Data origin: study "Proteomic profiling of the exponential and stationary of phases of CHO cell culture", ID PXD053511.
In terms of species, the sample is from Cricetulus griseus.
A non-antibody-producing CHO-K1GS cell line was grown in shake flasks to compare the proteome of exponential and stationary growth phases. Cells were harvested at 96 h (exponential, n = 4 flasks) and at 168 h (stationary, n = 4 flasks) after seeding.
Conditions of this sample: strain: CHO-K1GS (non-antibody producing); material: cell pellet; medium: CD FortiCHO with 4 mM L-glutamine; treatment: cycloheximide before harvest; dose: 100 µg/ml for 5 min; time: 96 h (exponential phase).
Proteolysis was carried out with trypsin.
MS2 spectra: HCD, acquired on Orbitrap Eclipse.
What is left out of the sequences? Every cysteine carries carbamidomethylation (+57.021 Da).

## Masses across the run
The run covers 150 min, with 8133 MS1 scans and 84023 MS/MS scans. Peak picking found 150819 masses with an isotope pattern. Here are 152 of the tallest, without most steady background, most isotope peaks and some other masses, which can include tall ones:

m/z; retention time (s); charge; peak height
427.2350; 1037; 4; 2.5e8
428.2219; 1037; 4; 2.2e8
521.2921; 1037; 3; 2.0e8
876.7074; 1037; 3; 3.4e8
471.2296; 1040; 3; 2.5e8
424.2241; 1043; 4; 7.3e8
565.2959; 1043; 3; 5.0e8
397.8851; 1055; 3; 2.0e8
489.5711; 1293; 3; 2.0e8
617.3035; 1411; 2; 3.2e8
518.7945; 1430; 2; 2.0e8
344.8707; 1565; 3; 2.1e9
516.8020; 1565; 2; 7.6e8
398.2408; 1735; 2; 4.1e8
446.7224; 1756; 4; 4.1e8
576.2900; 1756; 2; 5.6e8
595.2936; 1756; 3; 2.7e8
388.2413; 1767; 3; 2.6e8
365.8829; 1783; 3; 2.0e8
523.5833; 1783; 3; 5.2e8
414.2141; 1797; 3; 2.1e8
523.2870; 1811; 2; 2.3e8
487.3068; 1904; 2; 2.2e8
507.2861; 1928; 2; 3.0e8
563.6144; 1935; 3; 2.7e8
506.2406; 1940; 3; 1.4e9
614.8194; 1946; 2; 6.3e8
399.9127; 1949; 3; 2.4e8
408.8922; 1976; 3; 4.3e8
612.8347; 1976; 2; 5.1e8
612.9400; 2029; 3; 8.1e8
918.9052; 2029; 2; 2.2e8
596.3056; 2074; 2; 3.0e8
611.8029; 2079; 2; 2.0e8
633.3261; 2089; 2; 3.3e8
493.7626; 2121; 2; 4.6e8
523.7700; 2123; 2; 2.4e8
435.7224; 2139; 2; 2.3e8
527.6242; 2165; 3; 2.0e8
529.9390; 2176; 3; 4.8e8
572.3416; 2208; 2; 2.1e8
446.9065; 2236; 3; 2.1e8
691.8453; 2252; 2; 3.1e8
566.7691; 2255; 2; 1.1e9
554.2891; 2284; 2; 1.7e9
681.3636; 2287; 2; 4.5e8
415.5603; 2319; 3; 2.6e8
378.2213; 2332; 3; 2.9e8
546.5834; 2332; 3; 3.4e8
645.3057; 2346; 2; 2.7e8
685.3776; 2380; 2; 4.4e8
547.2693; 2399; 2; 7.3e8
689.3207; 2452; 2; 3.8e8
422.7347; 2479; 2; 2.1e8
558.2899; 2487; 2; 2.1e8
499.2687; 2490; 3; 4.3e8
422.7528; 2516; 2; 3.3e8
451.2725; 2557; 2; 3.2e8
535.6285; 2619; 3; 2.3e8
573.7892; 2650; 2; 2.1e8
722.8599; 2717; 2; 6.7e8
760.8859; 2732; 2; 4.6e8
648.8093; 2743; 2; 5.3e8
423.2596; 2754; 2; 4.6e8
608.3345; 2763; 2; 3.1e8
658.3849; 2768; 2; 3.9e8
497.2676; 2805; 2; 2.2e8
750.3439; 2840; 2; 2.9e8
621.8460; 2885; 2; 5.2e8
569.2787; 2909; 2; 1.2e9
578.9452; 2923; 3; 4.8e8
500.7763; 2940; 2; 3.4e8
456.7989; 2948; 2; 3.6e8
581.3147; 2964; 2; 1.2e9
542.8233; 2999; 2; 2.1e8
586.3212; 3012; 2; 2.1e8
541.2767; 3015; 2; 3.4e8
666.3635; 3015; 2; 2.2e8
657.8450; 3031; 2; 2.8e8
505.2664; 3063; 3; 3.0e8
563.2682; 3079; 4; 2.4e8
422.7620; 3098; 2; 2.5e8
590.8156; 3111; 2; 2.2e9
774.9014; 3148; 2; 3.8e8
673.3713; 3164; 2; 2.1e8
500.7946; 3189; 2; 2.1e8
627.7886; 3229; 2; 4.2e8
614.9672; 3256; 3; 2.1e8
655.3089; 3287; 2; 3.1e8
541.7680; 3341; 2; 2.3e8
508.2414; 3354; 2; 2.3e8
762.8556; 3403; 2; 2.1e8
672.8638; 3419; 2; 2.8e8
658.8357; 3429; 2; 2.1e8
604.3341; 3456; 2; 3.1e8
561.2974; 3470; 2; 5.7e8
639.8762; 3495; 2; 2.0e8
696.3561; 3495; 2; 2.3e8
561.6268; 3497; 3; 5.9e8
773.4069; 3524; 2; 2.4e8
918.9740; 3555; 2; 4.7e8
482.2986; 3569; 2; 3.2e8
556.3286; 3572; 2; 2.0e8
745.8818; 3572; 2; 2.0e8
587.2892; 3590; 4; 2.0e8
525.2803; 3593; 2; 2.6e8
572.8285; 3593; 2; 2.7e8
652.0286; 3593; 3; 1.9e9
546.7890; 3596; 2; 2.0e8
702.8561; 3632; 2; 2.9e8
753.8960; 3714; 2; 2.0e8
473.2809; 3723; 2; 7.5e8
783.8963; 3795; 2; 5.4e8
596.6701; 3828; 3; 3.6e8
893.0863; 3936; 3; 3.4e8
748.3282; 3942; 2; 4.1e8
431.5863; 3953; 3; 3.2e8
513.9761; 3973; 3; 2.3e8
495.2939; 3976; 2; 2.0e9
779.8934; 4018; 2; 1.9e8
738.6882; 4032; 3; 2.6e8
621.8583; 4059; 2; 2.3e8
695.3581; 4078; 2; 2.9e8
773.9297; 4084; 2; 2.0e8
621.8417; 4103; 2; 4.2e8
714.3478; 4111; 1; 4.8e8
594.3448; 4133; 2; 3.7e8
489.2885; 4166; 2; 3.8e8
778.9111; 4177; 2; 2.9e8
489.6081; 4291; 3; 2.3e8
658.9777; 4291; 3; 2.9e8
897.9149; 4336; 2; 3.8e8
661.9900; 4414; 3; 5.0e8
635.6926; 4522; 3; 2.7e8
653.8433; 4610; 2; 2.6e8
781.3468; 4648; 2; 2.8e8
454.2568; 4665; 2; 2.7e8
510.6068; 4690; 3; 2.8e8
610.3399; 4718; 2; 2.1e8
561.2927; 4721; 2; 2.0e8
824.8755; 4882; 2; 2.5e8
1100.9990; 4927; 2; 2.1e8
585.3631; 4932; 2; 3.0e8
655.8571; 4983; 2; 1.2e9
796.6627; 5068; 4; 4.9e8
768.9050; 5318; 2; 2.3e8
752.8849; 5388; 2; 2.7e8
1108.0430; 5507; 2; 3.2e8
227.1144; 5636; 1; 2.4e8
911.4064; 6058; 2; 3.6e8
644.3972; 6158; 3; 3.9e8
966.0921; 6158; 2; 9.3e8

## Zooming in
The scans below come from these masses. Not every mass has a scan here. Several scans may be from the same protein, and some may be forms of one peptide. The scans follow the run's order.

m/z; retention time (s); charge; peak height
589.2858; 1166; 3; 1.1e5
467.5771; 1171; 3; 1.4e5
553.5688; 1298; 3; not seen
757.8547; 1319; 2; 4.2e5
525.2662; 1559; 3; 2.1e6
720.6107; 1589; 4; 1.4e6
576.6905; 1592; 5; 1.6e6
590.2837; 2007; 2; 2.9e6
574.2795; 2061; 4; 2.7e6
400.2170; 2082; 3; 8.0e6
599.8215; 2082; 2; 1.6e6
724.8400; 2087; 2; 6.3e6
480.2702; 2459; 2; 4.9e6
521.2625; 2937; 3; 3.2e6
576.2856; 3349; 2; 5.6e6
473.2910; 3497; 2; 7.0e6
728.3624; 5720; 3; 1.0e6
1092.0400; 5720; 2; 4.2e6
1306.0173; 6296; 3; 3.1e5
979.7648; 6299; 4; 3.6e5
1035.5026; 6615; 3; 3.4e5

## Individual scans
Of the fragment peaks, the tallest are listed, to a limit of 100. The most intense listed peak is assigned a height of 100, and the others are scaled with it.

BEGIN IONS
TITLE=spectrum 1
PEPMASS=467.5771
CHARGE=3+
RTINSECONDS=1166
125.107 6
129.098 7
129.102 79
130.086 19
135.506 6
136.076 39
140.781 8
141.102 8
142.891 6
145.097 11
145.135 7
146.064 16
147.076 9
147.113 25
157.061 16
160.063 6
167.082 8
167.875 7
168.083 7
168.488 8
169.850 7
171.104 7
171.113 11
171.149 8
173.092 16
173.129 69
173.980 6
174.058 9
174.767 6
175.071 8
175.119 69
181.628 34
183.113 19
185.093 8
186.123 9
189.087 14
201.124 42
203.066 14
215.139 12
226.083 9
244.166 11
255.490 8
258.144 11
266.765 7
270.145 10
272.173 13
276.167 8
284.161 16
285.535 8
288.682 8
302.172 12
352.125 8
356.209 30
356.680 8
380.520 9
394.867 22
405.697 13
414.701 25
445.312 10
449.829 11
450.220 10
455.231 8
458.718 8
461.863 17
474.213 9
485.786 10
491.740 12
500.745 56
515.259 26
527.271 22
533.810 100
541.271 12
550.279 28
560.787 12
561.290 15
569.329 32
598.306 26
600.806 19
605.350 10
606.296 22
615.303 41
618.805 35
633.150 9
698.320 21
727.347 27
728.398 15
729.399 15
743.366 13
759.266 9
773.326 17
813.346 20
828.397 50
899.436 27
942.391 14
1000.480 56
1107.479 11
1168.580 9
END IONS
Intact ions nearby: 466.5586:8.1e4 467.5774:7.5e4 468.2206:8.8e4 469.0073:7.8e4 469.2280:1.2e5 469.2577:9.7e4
Proposed peptide: LSTVTATEANHTR, 0.99
Source protein: Nucleolar protein 14 (Nop14, A0A9J7EZJ4)
Peak assignments: 173.129: a2 | 175.119: y1 | 183.113: b2-H2O | 201.124: b2 | 276.167: y2 | 284.161: b3-H2O | 302.172: b3 | 405.697: y7-H2O²⁺ | 414.701: y7²⁺ | 450.220: y8²⁺ | 491.740: y9-H2O²⁺ | 500.745: y9²⁺ | 527.271: y4 | 541.271: y10-H2O²⁺ | 550.279: y10²⁺ | 598.306: y5 | 600.806: y11²⁺ | 727.347: y6 | 828.397: y7 | 899.436: y8 | 1000.480: y9

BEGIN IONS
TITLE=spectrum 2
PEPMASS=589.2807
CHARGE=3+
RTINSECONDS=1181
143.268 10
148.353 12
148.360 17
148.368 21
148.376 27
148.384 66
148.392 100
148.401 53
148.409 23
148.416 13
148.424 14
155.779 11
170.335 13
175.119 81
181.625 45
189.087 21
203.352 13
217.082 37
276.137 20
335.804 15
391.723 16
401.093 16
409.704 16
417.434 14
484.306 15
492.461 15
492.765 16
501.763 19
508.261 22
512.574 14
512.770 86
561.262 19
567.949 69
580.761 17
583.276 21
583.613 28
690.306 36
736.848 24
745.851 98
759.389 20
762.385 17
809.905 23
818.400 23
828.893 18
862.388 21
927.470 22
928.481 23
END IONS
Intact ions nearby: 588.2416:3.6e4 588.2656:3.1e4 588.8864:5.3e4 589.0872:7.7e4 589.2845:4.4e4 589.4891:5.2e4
Proposed peptide: M[Oxidation]KTEEELAKEEQER, 0.99
Source protein: Nucleolar protein 14 (Nop14, A0A9J7EZJ4)
Peak assignments: 175.119: y1 | 276.137: b2 | 409.704: y6²⁺ | 501.763: y8²⁺ | 561.262: y4 | 567.949: parent-CH4SO³⁺ | 583.276: parent-H2O³⁺ | 583.613: parent-H2O³⁺ isotope | 690.306: y5 | 736.848: y12-H2O²⁺ | 745.851: y12²⁺ | 809.905: y13²⁺ | 818.400: y6

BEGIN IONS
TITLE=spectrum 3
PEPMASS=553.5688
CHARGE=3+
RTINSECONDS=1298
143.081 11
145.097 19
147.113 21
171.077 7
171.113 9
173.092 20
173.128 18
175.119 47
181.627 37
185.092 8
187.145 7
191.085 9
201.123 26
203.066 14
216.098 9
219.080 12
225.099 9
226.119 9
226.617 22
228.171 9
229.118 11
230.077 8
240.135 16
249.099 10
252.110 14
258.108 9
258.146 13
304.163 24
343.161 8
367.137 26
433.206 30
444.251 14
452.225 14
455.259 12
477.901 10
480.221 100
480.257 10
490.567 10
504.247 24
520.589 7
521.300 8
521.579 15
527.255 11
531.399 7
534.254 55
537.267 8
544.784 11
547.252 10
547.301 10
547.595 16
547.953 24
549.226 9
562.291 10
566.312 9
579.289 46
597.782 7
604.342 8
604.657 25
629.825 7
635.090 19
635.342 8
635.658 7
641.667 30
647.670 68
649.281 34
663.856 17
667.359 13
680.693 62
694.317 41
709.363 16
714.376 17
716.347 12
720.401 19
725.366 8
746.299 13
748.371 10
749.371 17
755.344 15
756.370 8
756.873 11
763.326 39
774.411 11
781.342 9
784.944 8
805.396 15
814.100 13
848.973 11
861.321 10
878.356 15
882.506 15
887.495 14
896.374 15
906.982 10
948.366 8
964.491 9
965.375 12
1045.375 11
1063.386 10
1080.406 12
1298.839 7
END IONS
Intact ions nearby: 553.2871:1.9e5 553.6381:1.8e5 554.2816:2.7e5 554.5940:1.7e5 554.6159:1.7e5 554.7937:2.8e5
Proposed peptide: HNDIVDSDNDTEER, 0.99
Source protein: Nucleolar protein 14 (Nop14, A0A9J7EZJ4)
Peak assignments: 175.119: y1 | 252.110: b2 | 304.163: y2 | 343.161: int. NDI | 367.137: b3 | 433.206: y3 | 452.225: a4 | 480.221: b4 | 534.254: y4 | 579.289: b5 | 649.281: y5 | 694.317: b6 | 746.299: y6-NH3 | 763.326: y6 | 781.342: b7 | 861.321: y7-NH3 | 878.356: y7 | 896.374: b8 | 965.375: y8 | 1063.386: y9-NH3 | 1080.406: y9

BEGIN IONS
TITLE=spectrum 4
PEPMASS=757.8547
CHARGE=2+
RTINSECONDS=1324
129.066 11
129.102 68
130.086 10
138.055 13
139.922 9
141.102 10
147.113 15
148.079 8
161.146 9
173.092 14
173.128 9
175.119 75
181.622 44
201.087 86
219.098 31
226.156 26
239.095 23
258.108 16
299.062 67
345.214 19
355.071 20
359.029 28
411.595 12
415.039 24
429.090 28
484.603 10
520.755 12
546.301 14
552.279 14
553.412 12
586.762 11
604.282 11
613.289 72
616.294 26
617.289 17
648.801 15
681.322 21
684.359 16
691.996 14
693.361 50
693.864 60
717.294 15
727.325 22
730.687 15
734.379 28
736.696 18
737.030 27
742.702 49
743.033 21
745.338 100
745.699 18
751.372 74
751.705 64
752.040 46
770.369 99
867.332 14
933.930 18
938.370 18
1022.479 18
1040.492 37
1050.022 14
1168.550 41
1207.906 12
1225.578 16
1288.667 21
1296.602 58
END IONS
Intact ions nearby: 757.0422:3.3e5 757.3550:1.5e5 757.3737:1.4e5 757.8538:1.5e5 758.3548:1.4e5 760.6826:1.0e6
Proposed peptide: KTEAGEEPPTQGAEA, 0.90
Source protein: PHD and RING finger domain-containing protein 1 (H671_3g9401, A0A061ICT2)
Peak assignments: 201.087: y2-H2O | 219.098: y2 | 258.108: int. EAG | 520.755: b10²⁺ | 552.279: int. PPTQGA | 604.282: b12-H2O²⁺ | 613.289: b12²⁺ | 616.294: b6 | 727.325: b7-H2O | 745.338: b7 | 770.369: y8 | 1022.479: b10-H2O | 1040.492: b10 | 1168.550: b11 | 1225.578: b12 | 1296.602: b13

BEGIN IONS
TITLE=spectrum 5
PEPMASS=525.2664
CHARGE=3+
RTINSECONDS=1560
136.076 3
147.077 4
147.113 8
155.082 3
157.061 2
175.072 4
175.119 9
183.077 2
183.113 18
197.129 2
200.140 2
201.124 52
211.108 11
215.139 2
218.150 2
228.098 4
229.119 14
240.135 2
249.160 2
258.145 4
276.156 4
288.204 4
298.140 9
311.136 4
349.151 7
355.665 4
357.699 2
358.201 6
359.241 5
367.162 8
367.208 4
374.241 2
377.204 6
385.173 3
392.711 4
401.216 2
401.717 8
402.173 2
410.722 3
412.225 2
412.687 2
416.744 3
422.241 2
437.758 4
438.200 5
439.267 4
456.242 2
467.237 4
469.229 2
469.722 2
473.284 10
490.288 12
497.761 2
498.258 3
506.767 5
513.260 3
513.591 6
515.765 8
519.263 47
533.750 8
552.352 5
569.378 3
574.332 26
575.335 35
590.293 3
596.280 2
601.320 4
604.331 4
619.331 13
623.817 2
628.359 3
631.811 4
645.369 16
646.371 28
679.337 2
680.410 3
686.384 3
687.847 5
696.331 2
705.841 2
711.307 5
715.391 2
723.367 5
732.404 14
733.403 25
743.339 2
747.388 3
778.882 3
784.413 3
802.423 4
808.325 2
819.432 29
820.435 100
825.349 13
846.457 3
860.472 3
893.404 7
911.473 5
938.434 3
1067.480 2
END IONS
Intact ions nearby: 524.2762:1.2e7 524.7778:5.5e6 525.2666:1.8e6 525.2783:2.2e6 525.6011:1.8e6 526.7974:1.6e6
Proposed peptide: QAQREDNLELTEK, 0.99
Source protein: Nucleolar protein 14 (Nop14, A0A9J7EZJ4)
Peak assignments: 147.113: y1 | 183.077: b2-NH3 | 258.145: y2-H2O | 276.156: y2 | 311.136: b3-NH3 | 355.665: b6-H2O²⁺ | 358.201: y6-NH3²⁺ | 377.204: y3 | 412.687: b7-H2O²⁺ | 467.237: b4-NH3 | 469.229: b8-H2O²⁺ | 469.722: b8-NH3²⁺ | 490.288: y4 | 519.263: parent-H2O³⁺ | 533.750: b9-H2O²⁺ | 590.293: b10-H2O²⁺ | 596.280: b5-NH3 | 601.320: y5-H2O | 619.331: y5 | 623.817: y10²⁺ | 679.337: y11-NH3²⁺ | 687.847: y11²⁺ | 711.307: b6-NH3 | 715.391: y6-NH3 | 723.367: y12²⁺ | 825.349: b7-NH3 | 846.457: y7 | 938.434: b8-NH3 | 1067.480: b9-NH3
Probable co-eluting peptide: EVSSATNALR/2 at m/z 524.28, with 175.119: y1 | 229.119: b2 | 288.204: y2 | 359.241: y3 | 473.284: y4 | 574.332: y5 | 645.369: y6 | 732.404: y7 | 819.432: y8

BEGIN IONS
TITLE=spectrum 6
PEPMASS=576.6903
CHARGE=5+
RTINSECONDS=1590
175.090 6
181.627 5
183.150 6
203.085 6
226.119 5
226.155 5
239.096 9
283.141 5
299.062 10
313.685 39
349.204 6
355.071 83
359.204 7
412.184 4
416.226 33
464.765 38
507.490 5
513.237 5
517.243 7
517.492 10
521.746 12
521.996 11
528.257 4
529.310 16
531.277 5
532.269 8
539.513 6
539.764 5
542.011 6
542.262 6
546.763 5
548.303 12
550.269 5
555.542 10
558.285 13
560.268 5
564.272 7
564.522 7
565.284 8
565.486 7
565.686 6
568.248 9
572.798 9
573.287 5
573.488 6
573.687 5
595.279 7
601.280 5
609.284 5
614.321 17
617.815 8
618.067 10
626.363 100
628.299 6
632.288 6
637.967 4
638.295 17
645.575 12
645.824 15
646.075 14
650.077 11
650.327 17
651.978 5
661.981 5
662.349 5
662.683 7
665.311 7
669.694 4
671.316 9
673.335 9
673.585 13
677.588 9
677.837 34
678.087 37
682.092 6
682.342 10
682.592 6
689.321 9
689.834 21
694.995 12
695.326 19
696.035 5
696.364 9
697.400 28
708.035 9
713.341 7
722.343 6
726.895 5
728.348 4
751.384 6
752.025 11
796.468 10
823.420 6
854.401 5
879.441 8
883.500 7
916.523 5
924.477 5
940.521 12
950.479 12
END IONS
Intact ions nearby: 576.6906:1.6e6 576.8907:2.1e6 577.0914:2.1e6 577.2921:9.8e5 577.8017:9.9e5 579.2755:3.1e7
Proposed peptide: GPQETGSHTGGTRPPAPSSHGSVAPLGPSR, 0.90
Source protein: PHD and RING finger domain-containing protein 1 (H671_3g9401, A0A061ICT2)
Peak assignments: 283.141: b3 | 313.685: y6²⁺ | 349.204: y7²⁺ | 359.204: y3 | 412.184: b4 | 416.226: y4 | 529.310: y5 | 565.284: y29⁵⁺ | 565.486: y29⁵⁺ isotope | 565.686: y29⁵⁺ 2nd isotope | 573.287: parent-NH3⁵⁺ | 573.488: parent-NH3⁵⁺ isotope | 573.687: parent-NH3⁵⁺ 2nd isotope | 617.815: y13-NH3²⁺ | 626.363: y6 | 662.349: y21³⁺ | 662.683: y21³⁺ isotope | 695.326: b22³⁺ | 696.035: y22³⁺ | 696.364: y22³⁺ isotope | 697.400: y7 | 722.343: b15-NH3²⁺ | 728.348: b23³⁺ | 752.025: b24³⁺ | 796.468: y8 | 823.420: y26³⁺ | 883.500: y9 | 940.521: y10

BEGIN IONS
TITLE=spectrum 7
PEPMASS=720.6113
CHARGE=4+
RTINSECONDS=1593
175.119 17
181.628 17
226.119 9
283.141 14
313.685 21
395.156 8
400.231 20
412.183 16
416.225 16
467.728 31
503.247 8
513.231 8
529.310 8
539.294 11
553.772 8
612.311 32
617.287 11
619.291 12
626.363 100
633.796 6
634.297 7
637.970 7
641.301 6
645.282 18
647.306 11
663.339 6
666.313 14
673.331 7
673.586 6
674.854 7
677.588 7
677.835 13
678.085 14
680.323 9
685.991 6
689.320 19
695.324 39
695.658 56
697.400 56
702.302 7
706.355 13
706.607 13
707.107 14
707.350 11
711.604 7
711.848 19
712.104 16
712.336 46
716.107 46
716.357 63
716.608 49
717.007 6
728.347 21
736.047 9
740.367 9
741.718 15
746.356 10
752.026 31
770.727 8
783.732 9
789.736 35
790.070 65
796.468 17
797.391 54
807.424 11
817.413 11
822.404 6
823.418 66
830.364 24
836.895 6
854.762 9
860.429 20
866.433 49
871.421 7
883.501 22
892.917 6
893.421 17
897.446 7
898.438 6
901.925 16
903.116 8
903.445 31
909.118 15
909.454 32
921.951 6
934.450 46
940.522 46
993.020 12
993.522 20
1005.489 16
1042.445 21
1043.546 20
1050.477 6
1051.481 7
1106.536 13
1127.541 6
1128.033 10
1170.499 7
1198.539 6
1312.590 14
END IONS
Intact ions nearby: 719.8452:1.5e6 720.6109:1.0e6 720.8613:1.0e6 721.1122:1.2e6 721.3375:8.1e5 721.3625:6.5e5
Same neutral mass as scan 6, at another charge and at about the same time. The peaks in common include that scan's y5, y6, y6²⁺, y7, y8, y9, y10 and y26³⁺.
Proposed peptide: GPQETGSHTGGTRPPAPSSHGSVAPLGPSR, 0.99
Source protein: PHD and RING finger domain-containing protein 1 (H671_3g9401, A0A061ICT2)
Peak assignments: 175.119: y1 | 226.119: int. PQ | 283.141: b3 | 313.685: y6²⁺ | 395.156: b4-NH3 | 412.183: b4 | 416.225: y4 | 513.231: b5 | 529.310: y5 | 539.294: y11²⁺ | 626.363: y6 | 633.796: b13²⁺ | 634.297: b13²⁺ isotope | 647.306: b20³⁺ | 666.313: b21³⁺ | 674.854: y14²⁺ | 695.324: b22³⁺ | 695.658: b22³⁺ isotope | 697.400: y7 | 706.355: y29⁴⁺ | 706.607: y29⁴⁺ isotope | 716.107: parent-H2O⁴⁺ | 716.357: parent-NH3⁴⁺ | 716.608: parent-NH3⁴⁺ isotope | 728.347: b23³⁺ | 741.718: y23³⁺ | 752.026: b24³⁺ | 770.727: y24³⁺ | 789.736: y25³⁺ | 790.070: y25³⁺ isotope | 796.468: y8 | 807.424: y17²⁺ | 823.418: y26³⁺ | 866.433: y27³⁺ | 883.501: y9 | 892.917: b19-H2O²⁺ | 901.925: b19²⁺ | 909.118: y28³⁺ | 909.454: y28³⁺ isotope | 940.522: y10 | 993.020: y21²⁺ | 993.522: y21²⁺ isotope | 1043.546: y22²⁺ | 1127.541: b24²⁺ | 1128.033: b24²⁺ isotope

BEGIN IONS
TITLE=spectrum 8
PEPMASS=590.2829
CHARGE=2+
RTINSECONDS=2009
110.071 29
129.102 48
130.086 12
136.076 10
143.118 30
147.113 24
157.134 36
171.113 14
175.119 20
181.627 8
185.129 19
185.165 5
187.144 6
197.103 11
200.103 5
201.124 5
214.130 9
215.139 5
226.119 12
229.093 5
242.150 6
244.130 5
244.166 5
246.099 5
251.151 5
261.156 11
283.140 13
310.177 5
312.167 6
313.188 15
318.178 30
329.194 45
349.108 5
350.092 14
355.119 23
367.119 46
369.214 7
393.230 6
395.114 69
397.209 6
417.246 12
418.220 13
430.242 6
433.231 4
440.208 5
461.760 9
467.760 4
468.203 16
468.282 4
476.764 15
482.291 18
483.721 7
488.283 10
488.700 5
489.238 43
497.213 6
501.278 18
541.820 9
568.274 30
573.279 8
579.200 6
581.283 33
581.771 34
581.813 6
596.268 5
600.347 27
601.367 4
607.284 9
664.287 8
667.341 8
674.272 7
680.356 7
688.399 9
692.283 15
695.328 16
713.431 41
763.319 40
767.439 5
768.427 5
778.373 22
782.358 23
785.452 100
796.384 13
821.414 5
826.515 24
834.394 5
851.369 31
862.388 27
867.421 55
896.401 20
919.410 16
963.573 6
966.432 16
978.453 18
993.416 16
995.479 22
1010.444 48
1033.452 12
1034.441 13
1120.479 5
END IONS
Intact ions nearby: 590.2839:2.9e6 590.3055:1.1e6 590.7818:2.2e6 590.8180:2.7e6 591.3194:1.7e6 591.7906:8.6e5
Proposed peptide: CN[Ammonia-loss]HPSLAVGNK, 0.90
Source protein: Nucleolar protein 14 (Nop14, A0A9J7EZJ4)
Peak assignments: 110.071: imm. H | 129.102: y1-H2O | 130.086: y1-NH3 | 147.113: y1 | 244.130: y2-NH3 | 261.156: y2 | 318.178: y3 | 367.119: a3 | 369.214: int. PSLA | 393.230: y8²⁺ | 395.114: b3 | 417.246: y4 | 461.760: y9²⁺ | 468.282: int. PSLAV | 488.283: y5 | 579.200: b5 | 581.283: parent-H2O²⁺ | 581.771: parent-NH3²⁺ | 601.367: y6 | 664.287: a6 | 674.272: b6-H2O | 688.399: y7 | 692.283: b6 | 763.319: b7 | 767.439: y8-H2O | 768.427: y8-NH3 | 785.452: y8 | 834.394: a8 | 862.388: b8 | 919.410: b9 | 1033.452: b10

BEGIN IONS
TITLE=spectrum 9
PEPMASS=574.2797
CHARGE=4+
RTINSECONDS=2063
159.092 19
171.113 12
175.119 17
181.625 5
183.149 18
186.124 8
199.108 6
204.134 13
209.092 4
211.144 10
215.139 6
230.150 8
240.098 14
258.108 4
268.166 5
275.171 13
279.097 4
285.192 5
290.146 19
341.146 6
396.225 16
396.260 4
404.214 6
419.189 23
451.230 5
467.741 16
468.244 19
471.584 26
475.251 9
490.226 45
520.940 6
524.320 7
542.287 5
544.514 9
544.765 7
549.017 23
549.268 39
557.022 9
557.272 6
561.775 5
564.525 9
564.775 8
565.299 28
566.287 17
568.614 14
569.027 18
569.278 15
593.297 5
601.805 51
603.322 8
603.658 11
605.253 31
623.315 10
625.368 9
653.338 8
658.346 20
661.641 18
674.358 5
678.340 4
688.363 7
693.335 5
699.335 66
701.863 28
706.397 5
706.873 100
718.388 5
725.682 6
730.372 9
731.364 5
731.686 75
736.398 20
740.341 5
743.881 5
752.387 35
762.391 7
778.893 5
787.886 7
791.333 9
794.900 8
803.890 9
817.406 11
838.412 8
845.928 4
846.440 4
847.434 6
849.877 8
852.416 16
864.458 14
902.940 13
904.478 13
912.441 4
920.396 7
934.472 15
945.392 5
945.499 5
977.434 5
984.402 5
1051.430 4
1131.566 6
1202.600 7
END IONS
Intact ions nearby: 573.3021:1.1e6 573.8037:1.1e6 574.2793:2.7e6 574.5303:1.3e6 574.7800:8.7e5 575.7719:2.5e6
Proposed peptide: TPLQRPQRPQEGDWDAEDR, 0.99
Source protein: PHD and RING finger domain-containing protein 1 (H671_3g9401, A0A061ICT2)
Peak assignments: 159.092: imm. W | 171.113: a2 | 175.119: y1 | 199.108: b2 | 290.146: y2 | 419.189: y3 | 490.226: y4 | 549.017: y18⁴⁺ | 549.268: y18⁴⁺ isotope | 605.253: y5 | 661.641: y16³⁺ | 699.335: y17³⁺ | 731.686: y18³⁺ | 743.881: b13-NH3²⁺ | 752.387: b13²⁺ | 791.333: y6 | 849.877: y14²⁺ | 902.940: b15²⁺
Probable co-eluting peptide: EQTKPGLQPLAGEKENVAEAGK/4 at m/z 574.31, with 204.134: y2 | 258.108: b2 | 275.171: y3 | 404.214: y4 | 475.251: y5 | 688.363: y7 | 817.406: y8 | 945.499: y9 | 1131.566: y11 | 1202.600: y12

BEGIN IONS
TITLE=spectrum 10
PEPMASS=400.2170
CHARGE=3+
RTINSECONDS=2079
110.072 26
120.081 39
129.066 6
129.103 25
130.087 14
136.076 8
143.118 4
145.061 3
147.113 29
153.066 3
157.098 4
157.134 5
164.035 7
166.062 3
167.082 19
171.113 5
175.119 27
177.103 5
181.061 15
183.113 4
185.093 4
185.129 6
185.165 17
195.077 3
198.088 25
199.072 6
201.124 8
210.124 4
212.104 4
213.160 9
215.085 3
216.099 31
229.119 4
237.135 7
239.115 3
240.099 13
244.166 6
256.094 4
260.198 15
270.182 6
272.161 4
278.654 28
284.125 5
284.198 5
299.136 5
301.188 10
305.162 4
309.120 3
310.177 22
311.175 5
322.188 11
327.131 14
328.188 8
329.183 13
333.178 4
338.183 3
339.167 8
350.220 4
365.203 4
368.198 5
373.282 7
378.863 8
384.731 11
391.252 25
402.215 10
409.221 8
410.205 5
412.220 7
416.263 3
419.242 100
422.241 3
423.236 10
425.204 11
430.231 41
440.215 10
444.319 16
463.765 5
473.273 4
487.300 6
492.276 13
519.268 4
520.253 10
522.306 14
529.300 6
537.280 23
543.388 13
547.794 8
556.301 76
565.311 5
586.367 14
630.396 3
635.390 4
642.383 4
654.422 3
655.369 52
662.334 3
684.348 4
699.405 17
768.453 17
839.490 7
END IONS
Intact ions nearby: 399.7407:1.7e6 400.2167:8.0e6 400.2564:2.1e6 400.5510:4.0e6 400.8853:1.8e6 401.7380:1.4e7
Proposed peptide: SQGSALVHPFR, 0.99
Source protein: Nucleolar protein 14 (Nop14, A0A9J7EZJ4)
Peak assignments: 110.072: imm. H | 120.081: imm. F | 145.061: int. GS | 157.134: int. AL-CO | 175.119: y1 | 185.129: int. AL | 185.165: int. LV-CO | 198.088: b2-H2O | 199.072: b2-NH3 | 210.124: y3²⁺ | 213.160: int. LV | 216.099: b2 | 237.135: int. VH | 256.094: b3-NH3 | 272.161: int. SAL | 278.654: y4²⁺ | 284.198: int. ALV | 305.162: y2-NH3 | 322.188: y2 | 328.188: y5²⁺ | 329.183: int. GSAL | 350.220: int. LVH | 384.731: y6²⁺ | 402.215: y3-NH3 | 419.242: y3 | 430.231: b9-H2O²⁺ | 463.765: y8²⁺ | 492.276: y9²⁺ | 547.794: y10-NH3²⁺ | 556.301: y4 | 655.369: y5 | 768.453: y6 | 839.490: y7

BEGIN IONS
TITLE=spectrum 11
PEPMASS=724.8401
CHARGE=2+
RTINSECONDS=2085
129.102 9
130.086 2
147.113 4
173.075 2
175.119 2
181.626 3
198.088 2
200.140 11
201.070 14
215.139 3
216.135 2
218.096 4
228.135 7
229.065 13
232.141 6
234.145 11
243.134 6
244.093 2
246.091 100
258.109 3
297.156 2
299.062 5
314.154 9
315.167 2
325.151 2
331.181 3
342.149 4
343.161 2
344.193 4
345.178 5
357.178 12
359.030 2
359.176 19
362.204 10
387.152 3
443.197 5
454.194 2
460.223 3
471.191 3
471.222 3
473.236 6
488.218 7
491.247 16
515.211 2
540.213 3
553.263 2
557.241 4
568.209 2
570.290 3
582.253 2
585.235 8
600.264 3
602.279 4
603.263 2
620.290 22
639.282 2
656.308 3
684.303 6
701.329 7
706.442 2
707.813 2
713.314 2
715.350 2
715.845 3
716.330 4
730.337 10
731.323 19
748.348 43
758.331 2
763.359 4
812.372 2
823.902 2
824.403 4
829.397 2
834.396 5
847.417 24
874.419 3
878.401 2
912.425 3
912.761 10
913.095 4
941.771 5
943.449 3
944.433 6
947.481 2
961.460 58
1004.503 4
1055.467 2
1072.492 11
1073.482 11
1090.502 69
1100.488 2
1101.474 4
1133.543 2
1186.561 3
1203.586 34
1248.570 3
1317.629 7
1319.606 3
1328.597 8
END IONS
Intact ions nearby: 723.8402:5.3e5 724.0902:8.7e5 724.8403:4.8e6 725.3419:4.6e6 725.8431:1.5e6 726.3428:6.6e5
Proposed peptide: MNIENVQEEQSK, 0.99
Source protein: Nucleolar protein 14 (Nop14, A0A9J7EZJ4)
Peak assignments: 129.102: y1-H2O | 130.086: y1-NH3 | 147.113: y1 | 215.139: int. IE-CO | 216.135: y2-H2O | 218.096: a2 | 228.135: int. NI | 229.065: b2-NH3 | 234.145: y2 | 243.134: int. IE | 244.093: int. EN | 246.091: b2 | 258.109: int. QE | 325.151: int. ENV-H2O | 331.181: a3 | 342.149: b3-NH3 | 343.161: int. ENV | 344.193: y3-H2O | 345.178: y3-NH3 | 357.178: int. NIE | 359.176: b3 | 362.204: y3 | 387.152: int. QEE | 460.223: a4 | 471.191: b4-NH3 | 471.222: int. NIEN | 473.236: y4-H2O | 488.218: b4 | 491.247: y4 | 515.211: int. QEEQ | 585.235: b5-NH3 | 602.279: y5-H2O | 603.263: y5-NH3 | 620.290: y5 | 684.303: b6-NH3 | 701.329: b6 | 716.330: parent-NH3²⁺ | 730.337: y6-H2O | 731.323: y6-NH3 | 748.348: y6 | 847.417: y7 | 943.449: y8-H2O | 944.433: y8-NH3 | 961.460: y8 | 1072.492: y9-H2O | 1073.482: y9-NH3 | 1090.502: y9 | 1186.561: y10-NH3 | 1203.586: y10 | 1317.629: y11
Probable co-eluting peptide: KADEGLASLSEDGR/2 at m/z 724.36, with 175.119: y1 | 200.140: b2 | 232.141: y2 | 315.167: b3 | 763.359: y7 | 834.396: y8 | 947.481: y9 | 1004.503: y10 | 1133.543: y11 | 1248.570: y12 | 1319.606: y13

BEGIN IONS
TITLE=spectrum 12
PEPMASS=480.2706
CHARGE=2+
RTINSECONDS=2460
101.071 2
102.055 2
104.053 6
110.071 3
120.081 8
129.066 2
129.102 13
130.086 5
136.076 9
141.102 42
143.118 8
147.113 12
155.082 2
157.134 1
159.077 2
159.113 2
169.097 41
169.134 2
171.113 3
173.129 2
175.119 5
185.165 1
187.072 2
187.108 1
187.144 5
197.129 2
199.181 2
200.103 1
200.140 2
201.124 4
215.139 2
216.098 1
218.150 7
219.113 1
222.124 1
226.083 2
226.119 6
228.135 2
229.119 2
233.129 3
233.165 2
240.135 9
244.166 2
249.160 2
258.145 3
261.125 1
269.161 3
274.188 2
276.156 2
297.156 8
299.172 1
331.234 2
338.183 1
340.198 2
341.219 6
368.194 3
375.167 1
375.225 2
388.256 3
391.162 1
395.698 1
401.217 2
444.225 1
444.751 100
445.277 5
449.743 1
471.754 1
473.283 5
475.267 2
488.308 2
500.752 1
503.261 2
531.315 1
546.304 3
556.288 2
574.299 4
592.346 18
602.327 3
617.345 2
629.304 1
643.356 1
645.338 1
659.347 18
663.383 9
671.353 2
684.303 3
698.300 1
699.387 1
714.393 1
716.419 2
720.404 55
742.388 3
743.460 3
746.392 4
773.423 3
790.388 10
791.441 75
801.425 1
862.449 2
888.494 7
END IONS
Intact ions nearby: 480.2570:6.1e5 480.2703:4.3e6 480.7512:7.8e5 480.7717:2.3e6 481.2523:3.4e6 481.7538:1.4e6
Proposed peptide: APAGAFGGLAK, 0.99
Source protein: Nucleolar protein 14 (Nop14, A0A9J7EZJ4)
Peak assignments: 101.071: int. AG-CO | 120.081: imm. F | 129.066: int. AG | 129.102: y1-H2O | 130.086: y1-NH3 | 141.102: a2 | 143.118: int. GL-CO | 147.113: y1 | 169.097: b2 | 171.113: int. GL | 200.103: int. AGA | 200.140: y2-H2O | 201.124: y2-NH3 | 218.150: y2 | 219.113: int. AF | 222.124: b3-H2O | 226.119: int. PAG | 228.135: int. GGL | 240.135: b3 | 269.161: a4 | 297.156: b4 | 299.172: int. GGLA | 331.234: y3 | 340.198: a5 | 368.194: b5 | 388.256: y4 | 444.225: int. PAGAF | 444.751: y10²⁺ | 445.277: y5 | 471.754: parent-NH3²⁺ | 592.346: y6 | 629.304: b8 | 663.383: y7 | 714.393: a9 | 720.404: y8 | 742.388: b9 | 791.441: y9 | 888.494: y10

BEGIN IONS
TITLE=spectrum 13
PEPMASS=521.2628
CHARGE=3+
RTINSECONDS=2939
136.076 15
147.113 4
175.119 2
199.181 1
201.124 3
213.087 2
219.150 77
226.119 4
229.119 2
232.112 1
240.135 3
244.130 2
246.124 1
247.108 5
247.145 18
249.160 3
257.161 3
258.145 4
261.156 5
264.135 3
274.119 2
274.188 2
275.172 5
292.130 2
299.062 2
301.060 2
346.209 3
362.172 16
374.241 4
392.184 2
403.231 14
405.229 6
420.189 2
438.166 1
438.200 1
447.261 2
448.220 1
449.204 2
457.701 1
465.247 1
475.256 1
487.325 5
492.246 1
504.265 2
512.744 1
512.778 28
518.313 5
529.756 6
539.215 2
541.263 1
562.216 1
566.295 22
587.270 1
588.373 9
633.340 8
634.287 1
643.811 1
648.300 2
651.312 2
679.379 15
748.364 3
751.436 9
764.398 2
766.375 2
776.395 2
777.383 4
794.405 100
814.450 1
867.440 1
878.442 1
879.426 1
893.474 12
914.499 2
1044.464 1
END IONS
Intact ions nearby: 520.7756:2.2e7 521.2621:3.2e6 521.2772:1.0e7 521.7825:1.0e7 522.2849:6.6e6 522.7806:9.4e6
Proposed peptide: EKPQPDAYDIMVR, 0.90
Source protein: Nucleolar protein 14 (Nop14, A0A9J7EZJ4)
Peak assignments: 136.076: imm. Y | 175.119: y1 | 240.135: b2-H2O | 257.161: y2-NH3 | 258.145: b2 | 274.188: y2 | 405.229: y3 | 465.247: b4-H2O | 518.313: y4 | 633.340: y5 | 643.811: y11-H2O²⁺ | 748.364: b7-H2O | 766.375: b7 | 867.440: y7 | 1044.464: b9
Probable co-eluting peptide: FVDLYGAQK/2 at m/z 520.78, with 147.113: y1 | 247.145: b2 | 275.172: y2 | 346.209: y3 | 362.172: b3 | 403.231: y4 | 475.256: b4 | 566.295: y5 | 679.379: y6 | 794.405: y7 | 893.474: y8

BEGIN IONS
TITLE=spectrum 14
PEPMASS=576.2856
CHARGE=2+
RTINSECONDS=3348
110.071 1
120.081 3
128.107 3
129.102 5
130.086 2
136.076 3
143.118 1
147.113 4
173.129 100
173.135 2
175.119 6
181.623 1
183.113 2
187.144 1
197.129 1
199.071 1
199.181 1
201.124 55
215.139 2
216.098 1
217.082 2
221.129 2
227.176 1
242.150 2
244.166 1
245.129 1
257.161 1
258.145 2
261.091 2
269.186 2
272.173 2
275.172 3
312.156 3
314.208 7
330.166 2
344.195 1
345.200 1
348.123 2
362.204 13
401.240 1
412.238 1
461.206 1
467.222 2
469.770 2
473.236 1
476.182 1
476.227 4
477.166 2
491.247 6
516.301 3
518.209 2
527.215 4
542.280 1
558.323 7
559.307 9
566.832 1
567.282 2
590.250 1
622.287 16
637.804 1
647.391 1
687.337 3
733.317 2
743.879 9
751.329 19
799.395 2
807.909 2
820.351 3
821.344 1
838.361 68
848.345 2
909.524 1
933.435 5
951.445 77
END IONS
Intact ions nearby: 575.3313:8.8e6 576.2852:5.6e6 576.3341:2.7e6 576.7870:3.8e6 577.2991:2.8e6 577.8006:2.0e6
Proposed peptide: SILSEMESQK, 0.99
Source protein: Nucleolar protein 14 (Nop14, A0A9J7EZJ4)
Peak assignments: 129.102: y1-H2O | 130.086: y1-NH3 | 147.113: y1 | 173.129: a2 | 183.113: b2-H2O | 199.071: int. SE-H2O | 199.181: int. IL-CO | 201.124: b2 | 216.098: int. SQ | 217.082: int. SE | 227.176: int. IL | 257.161: y2-H2O | 258.145: y2-NH3 | 261.091: int. EM | 275.172: y2 | 312.156: int. LSE-H2O | 314.208: b3 | 330.166: int. LSE | 344.195: y3-H2O | 348.123: int. SEM | 362.204: y3 | 401.240: b4 | 461.206: int. LSEM | 467.222: y8-H2O²⁺ | 473.236: y4-H2O | 476.182: int. MESQ | 476.227: y8²⁺ | 477.166: int. SEME | 491.247: y4 | 567.282: parent-H2O²⁺ | 622.287: y5 | 733.317: y6-H2O | 751.329: y6 | 820.351: y7-H2O | 838.361: y7 | 933.435: y8-H2O | 951.445: y8

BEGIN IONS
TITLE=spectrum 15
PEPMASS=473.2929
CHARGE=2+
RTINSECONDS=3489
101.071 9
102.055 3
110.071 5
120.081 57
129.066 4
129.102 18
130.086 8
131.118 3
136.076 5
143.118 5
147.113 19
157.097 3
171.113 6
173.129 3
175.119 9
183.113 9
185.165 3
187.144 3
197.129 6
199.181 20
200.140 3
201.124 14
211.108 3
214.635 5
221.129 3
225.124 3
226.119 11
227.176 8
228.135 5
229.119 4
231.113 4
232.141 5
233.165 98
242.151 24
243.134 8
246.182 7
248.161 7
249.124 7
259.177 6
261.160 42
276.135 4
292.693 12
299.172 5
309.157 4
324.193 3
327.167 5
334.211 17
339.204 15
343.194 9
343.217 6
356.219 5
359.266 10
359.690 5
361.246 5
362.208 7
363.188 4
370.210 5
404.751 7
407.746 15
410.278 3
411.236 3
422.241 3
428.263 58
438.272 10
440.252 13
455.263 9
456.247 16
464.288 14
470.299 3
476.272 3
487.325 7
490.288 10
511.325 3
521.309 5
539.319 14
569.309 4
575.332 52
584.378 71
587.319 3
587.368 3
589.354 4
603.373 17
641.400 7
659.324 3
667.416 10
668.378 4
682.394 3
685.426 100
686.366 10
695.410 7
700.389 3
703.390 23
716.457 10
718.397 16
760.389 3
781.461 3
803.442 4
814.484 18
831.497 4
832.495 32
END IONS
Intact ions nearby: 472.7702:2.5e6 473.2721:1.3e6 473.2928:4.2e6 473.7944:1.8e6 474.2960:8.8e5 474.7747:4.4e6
Proposed peptide: LFTPQLVK, 0.99
Source protein: Nucleolar protein 14 (Nop14, A0A9J7EZJ4)
Peak assignments: 101.071: imm. Q | 120.081: imm. F | 129.102: y1-H2O | 130.086: y1-NH3 | 147.113: y1 | 221.129: int. FT-CO | 226.119: int. PQ | 231.113: int. FT-H2O | 233.165: a2 | 242.151: int. QL | 246.182: y2 | 249.124: int. FT | 261.160: b2 | 292.693: y5²⁺ | 309.157: int. TPQ-H2O | 327.167: int. TPQ | 334.211: a3 | 339.204: int. PQL | 343.217: y6²⁺ | 359.266: y3 | 362.208: b3 | 407.746: y7-H2O²⁺ | 438.272: int. PQLV | 440.252: int. TPQL | 464.288: parent-H2O²⁺ | 470.299: y4-NH3 | 487.325: y4 | 569.309: b5-H2O | 584.378: y5 | 587.319: b5 | 667.416: y6-H2O | 682.394: b6-H2O | 685.426: y6 | 781.461: b7-H2O | 814.484: y7-H2O | 832.495: y7
Probable co-eluting peptide: LIEILSEK/2 at m/z 472.79, with 227.176: b2 | 356.219: b3 | 363.188: y3 | 476.272: y4 | 589.354: y5 | 718.397: y6

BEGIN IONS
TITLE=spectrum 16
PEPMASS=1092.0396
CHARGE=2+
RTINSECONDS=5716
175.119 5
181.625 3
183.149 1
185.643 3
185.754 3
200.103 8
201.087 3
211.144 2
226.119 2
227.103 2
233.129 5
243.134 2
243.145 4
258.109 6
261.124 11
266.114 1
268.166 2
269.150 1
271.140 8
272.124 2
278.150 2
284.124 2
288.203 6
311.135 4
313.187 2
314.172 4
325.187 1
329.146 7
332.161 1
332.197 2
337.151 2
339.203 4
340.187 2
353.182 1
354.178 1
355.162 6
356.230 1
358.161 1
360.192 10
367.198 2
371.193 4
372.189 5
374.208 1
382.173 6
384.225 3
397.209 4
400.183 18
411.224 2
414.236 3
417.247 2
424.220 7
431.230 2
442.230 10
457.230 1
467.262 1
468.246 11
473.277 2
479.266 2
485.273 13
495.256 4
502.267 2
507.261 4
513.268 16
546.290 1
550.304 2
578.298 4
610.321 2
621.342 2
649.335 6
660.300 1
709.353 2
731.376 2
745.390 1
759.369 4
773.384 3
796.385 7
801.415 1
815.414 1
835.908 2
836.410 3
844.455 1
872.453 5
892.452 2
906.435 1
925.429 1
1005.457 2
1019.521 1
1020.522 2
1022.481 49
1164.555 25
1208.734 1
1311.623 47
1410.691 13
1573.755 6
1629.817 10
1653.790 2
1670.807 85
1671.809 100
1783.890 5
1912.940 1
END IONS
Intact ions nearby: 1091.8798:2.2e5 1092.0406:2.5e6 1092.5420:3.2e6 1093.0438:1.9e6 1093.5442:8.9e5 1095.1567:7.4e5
Proposed peptide: AAGAELPYVFAAPESYEELR, 0.99
Source protein: Nucleolar protein 14 (Nop14, A0A9J7EZJ4)
Peak assignments: 175.119: y1 | 183.149: int. LP-CO | 200.103: b3 | 201.087: int. AE | 211.144: int. LP | 227.103: int. PE | 233.129: int. PY-CO | 243.134: int. EL | 243.145: a4 | 258.109: int. GAE | 261.124: int. PY | 271.140: b4 | 288.203: y2 | 314.172: int. AEL | 329.146: int. AGAE | 340.187: int. ELP | 360.192: int. PYV | 371.193: int. GAEL | 372.189: a5 | 374.208: int. LPY | 382.173: b5-H2O | 400.183: b5 | 411.224: int. AELP | 417.247: y3 | 473.277: int. LPYV | 485.273: a6 | 495.256: b6-H2O | 507.261: int. PYVF | 513.268: b6 | 546.290: y4 | 578.298: int. PYVFA | 610.321: b7 | 649.335: int. PYVFAA | 709.353: y5 | 745.390: a8 | 773.384: b8 | 796.385: y6 | 835.908: y14²⁺ | 836.410: y14²⁺ isotope | 844.455: a9 | 872.453: b9 | 892.452: y15²⁺ | 925.429: y7 | 1005.457: y8-NH3 | 1019.521: b10 | 1020.522: b10 isotope | 1022.481: y8 | 1164.555: y10 | 1311.623: y11 | 1410.691: y12 | 1573.755: y13 | 1653.790: y14-NH3 | 1670.807: y14 | 1671.809: y14 isotope | 1783.890: y15 | 1912.940: y16

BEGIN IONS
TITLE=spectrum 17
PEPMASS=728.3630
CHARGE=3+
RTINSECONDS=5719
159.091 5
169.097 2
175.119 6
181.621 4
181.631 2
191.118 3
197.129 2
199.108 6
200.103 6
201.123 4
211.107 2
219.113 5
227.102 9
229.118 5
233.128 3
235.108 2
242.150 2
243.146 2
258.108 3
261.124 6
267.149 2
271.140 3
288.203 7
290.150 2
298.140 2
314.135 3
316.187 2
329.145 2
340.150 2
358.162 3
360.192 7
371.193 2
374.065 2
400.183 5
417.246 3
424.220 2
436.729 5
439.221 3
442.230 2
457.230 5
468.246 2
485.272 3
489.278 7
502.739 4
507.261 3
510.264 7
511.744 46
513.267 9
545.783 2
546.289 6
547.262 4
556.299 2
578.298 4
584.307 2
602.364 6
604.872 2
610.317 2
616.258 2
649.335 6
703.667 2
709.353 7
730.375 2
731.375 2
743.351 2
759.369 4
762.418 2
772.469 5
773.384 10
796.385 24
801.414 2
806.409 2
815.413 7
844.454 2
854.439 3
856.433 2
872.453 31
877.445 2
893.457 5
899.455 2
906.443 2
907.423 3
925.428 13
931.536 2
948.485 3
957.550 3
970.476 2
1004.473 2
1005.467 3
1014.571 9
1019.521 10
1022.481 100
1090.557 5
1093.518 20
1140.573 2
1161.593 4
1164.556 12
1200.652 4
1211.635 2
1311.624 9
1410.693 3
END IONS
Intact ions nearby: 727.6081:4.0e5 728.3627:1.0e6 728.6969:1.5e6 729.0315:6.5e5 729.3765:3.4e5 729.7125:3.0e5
Same neutral mass as scan 16, at another charge and at about the same time. The peaks in common include scan 16's y4, y5, y6, y7, y8, y10, y11 and y12.
Proposed peptide: AAGAELPYVFAAPESYEELR, 0.99
Source protein: Nucleolar protein 14 (Nop14, A0A9J7EZJ4)
Peak assignments: 169.097: int. AP | 175.119: y1 | 191.118: int. FA-CO | 199.108: int. PE-CO | 200.103: b3 | 219.113: int. FA | 227.102: int. PE | 233.128: int. PY-CO | 243.146: a4 | 258.108: int. GAE | 261.124: int. PY | 271.140: b4 | 288.203: y2 | 290.150: int. FAA | 298.140: int. APE | 314.135: int. PES | 329.145: int. AGAE | 360.192: int. PYV | 371.193: int. GAEL | 400.183: b5 | 417.246: y3 | 485.272: a6 | 502.739: y8-H2O²⁺ | 507.261: int. PYVF | 511.744: y8²⁺ | 513.267: b6 | 546.289: y4 | 547.262: y9²⁺ | 578.298: int. PYVFA | 610.317: b7 | 649.335: int. PYVFAA | 709.353: y5 | 773.384: b8 | 796.385: y6 | 844.454: a9 | 854.439: b9-H2O | 872.453: b9 | 907.423: y7-H2O | 925.428: y7 | 1004.473: y8-H2O | 1019.521: b10 | 1022.481: y8 | 1090.557: b11 | 1093.518: y9 | 1161.593: b12 | 1164.556: y10 | 1311.624: y11 | 1410.693: y12

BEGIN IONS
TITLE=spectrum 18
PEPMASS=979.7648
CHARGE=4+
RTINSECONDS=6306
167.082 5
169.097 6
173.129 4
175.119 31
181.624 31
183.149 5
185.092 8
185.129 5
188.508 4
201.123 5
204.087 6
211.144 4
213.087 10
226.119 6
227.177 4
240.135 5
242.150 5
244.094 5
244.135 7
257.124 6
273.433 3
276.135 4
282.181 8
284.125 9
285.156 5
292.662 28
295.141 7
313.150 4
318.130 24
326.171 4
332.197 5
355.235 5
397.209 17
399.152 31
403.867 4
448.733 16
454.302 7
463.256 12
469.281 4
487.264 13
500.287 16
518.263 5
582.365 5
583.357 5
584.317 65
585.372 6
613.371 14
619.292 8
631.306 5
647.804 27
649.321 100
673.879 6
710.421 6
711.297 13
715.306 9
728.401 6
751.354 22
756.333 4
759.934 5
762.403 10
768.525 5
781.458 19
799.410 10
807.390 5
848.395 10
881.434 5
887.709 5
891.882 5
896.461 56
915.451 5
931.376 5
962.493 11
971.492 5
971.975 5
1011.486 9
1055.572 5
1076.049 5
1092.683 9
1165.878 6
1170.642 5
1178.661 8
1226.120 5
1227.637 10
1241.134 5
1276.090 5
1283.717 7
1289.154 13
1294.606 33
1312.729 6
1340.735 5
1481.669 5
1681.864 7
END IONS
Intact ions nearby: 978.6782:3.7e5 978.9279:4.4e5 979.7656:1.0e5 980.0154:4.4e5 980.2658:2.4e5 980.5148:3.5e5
Proposed peptide: ALIGVQQAPFSDLPPPIHVLQETGLPDADPSQPPGASR, 0.90
Source protein: PHD and RING finger domain-containing protein 1 (H671_3g9401, A0A061ICT2)
Peak assignments: 175.119: y1 | 185.129: b2 | 226.119: int. PGA | 244.135: y5²⁺ | 284.125: int. PDA | 285.156: int. GVQ | 292.662: y6²⁺ | 295.141: int. PSQ-H2O | 313.150: int. PSQ | 326.171: int. DLP | 355.235: b4 | 397.209: int. LPDA | 399.152: int. PDAD | 448.733: y9²⁺ | 454.302: b5 | 487.264: y5 | 582.365: b6 | 584.317: y6 | 647.804: y13²⁺ | 710.421: b7 | 781.458: b8 | 799.410: y8 | 896.461: y9 | 1011.486: y10 | 1227.637: b12 | 1294.606: y13 | 1312.729: a13 | 1340.735: b13

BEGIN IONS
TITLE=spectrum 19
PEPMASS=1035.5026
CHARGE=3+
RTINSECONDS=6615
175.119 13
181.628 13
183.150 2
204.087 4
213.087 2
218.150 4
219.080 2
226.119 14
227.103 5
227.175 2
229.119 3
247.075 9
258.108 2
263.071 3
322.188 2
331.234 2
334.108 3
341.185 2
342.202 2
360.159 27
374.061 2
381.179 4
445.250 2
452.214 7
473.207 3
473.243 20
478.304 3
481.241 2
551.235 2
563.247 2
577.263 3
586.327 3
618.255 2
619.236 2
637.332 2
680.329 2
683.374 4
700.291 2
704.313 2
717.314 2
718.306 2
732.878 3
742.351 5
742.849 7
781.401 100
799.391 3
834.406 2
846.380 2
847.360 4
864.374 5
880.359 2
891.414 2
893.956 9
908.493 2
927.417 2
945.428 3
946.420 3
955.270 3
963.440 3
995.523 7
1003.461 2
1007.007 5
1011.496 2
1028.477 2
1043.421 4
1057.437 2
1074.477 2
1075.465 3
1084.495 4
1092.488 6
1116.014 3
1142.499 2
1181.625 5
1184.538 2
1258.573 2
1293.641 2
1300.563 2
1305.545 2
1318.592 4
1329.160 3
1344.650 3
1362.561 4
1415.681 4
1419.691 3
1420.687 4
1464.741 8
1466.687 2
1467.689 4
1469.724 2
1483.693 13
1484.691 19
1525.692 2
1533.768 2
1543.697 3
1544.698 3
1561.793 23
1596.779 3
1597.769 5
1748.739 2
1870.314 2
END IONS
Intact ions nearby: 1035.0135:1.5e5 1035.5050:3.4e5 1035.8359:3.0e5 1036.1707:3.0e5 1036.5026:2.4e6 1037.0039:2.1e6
Proposed peptide: VESNFGTEVEPEPQPPGESVSGMLEFLAK, 0.99
Source protein: PHD and RING finger domain-containing protein 1 (H671_3g9401, A0A061ICT2)
Peak assignments: 218.150: y2 | 226.119: int. PQ | 227.103: int. EP | 229.119: b2 | 331.234: y3 | 381.179: int. PPGE | 452.214: int. PEPQ | 478.304: y4 | 577.263: b5 | 718.306: b7-NH3 | 732.878: y14²⁺ | 781.401: y15²⁺ | 864.374: b8 | 893.956: y17²⁺ | 908.493: y8 | 945.428: b9-H2O | 946.420: b9-NH3 | 963.440: b9 | 995.523: y9 | 1007.007: y19²⁺ | 1074.477: b10-H2O | 1075.465: b10-NH3 | 1092.488: b10 | 1181.625: y11 | 1293.641: y12-NH3 | 1300.563: b12-H2O | 1318.592: b12 | 1464.741: y14 | 1525.692: b14-H2O | 1543.697: b14 | 1544.698: b14 isotope | 1561.793: y15

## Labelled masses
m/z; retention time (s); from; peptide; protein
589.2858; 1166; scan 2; M[Oxidation]KTEEELAKEEQER; Nop14
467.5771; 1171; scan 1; LSTVTATEANHTR; Nop14
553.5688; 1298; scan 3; HNDIVDSDNDTEER; Nop14
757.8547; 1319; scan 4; KTEAGEEPPTQGAEA; PHD and RING finger domain-containing protein 1 (A0A061ICT2)
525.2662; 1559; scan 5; QAQREDNLELTEK; Nop14
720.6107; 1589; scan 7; GPQETGSHTGGTRPPAPSSHGSVAPLGPSR; PHD and RING finger domain-containing protein 1 (A0A061ICT2)
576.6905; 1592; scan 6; GPQETGSHTGGTRPPAPSSHGSVAPLGPSR; PHD and RING finger domain-containing protein 1 (A0A061ICT2)
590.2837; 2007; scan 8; CN[Ammonia-loss]HPSLAVGNK; Nop14
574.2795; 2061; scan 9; TPLQRPQRPQEGDWDAEDR; PHD and RING finger domain-containing protein 1 (A0A061ICT2)
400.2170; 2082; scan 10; SQGSALVHPFR; Nop14
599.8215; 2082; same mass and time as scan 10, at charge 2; SQGSALVHPFR; Nop14
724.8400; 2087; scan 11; MNIENVQEEQSK; Nop14
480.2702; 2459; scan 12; APAGAFGGLAK; Nop14
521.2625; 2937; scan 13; EKPQPDAYDIMVR; Nop14
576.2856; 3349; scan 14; SILSEMESQK; Nop14
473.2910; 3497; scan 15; LFTPQLVK; Nop14
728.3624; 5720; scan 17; AAGAELPYVFAAPESYEELR; Nop14
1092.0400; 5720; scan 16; AAGAELPYVFAAPESYEELR; Nop14
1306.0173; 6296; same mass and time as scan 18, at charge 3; ALIGVQQAPFSDLPPPIHVLQETGLPDADPSQPPGASR; PHD and RING finger domain-containing protein 1 (A0A061ICT2)
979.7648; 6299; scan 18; ALIGVQQAPFSDLPPPIHVLQETGLPDADPSQPPGASR; PHD and RING finger domain-containing protein 1 (A0A061ICT2)
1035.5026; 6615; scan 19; VESNFGTEVEPEPQPPGESVSGMLEFLAK; PHD and RING finger domain-containing protein 1 (A0A061ICT2)

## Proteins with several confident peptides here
- Scans 1, 2, 3, 5, 8, 10, 11, 12, 13, 14, 15, 16 and 17: 12 peptides of Nucleolar protein 14 (Nop14, A0A9J7EZJ4). These scans cover residues 16-26, 140-153, 206-218, 244-256, 270-283, 336-347, 423-442, 463-473, 635-645, 678-690, 744-753 and 771-778 of its 863 residues.
- Scans 4, 6, 7, 9, 18 and 19: 5 peptides of PHD and RING finger domain-containing protein 1 (H671_3g9401, A0A061ICT2). These scans cover residues 783-812, 930-958, 1472-1528 and 1709-1723 of its 1723 residues.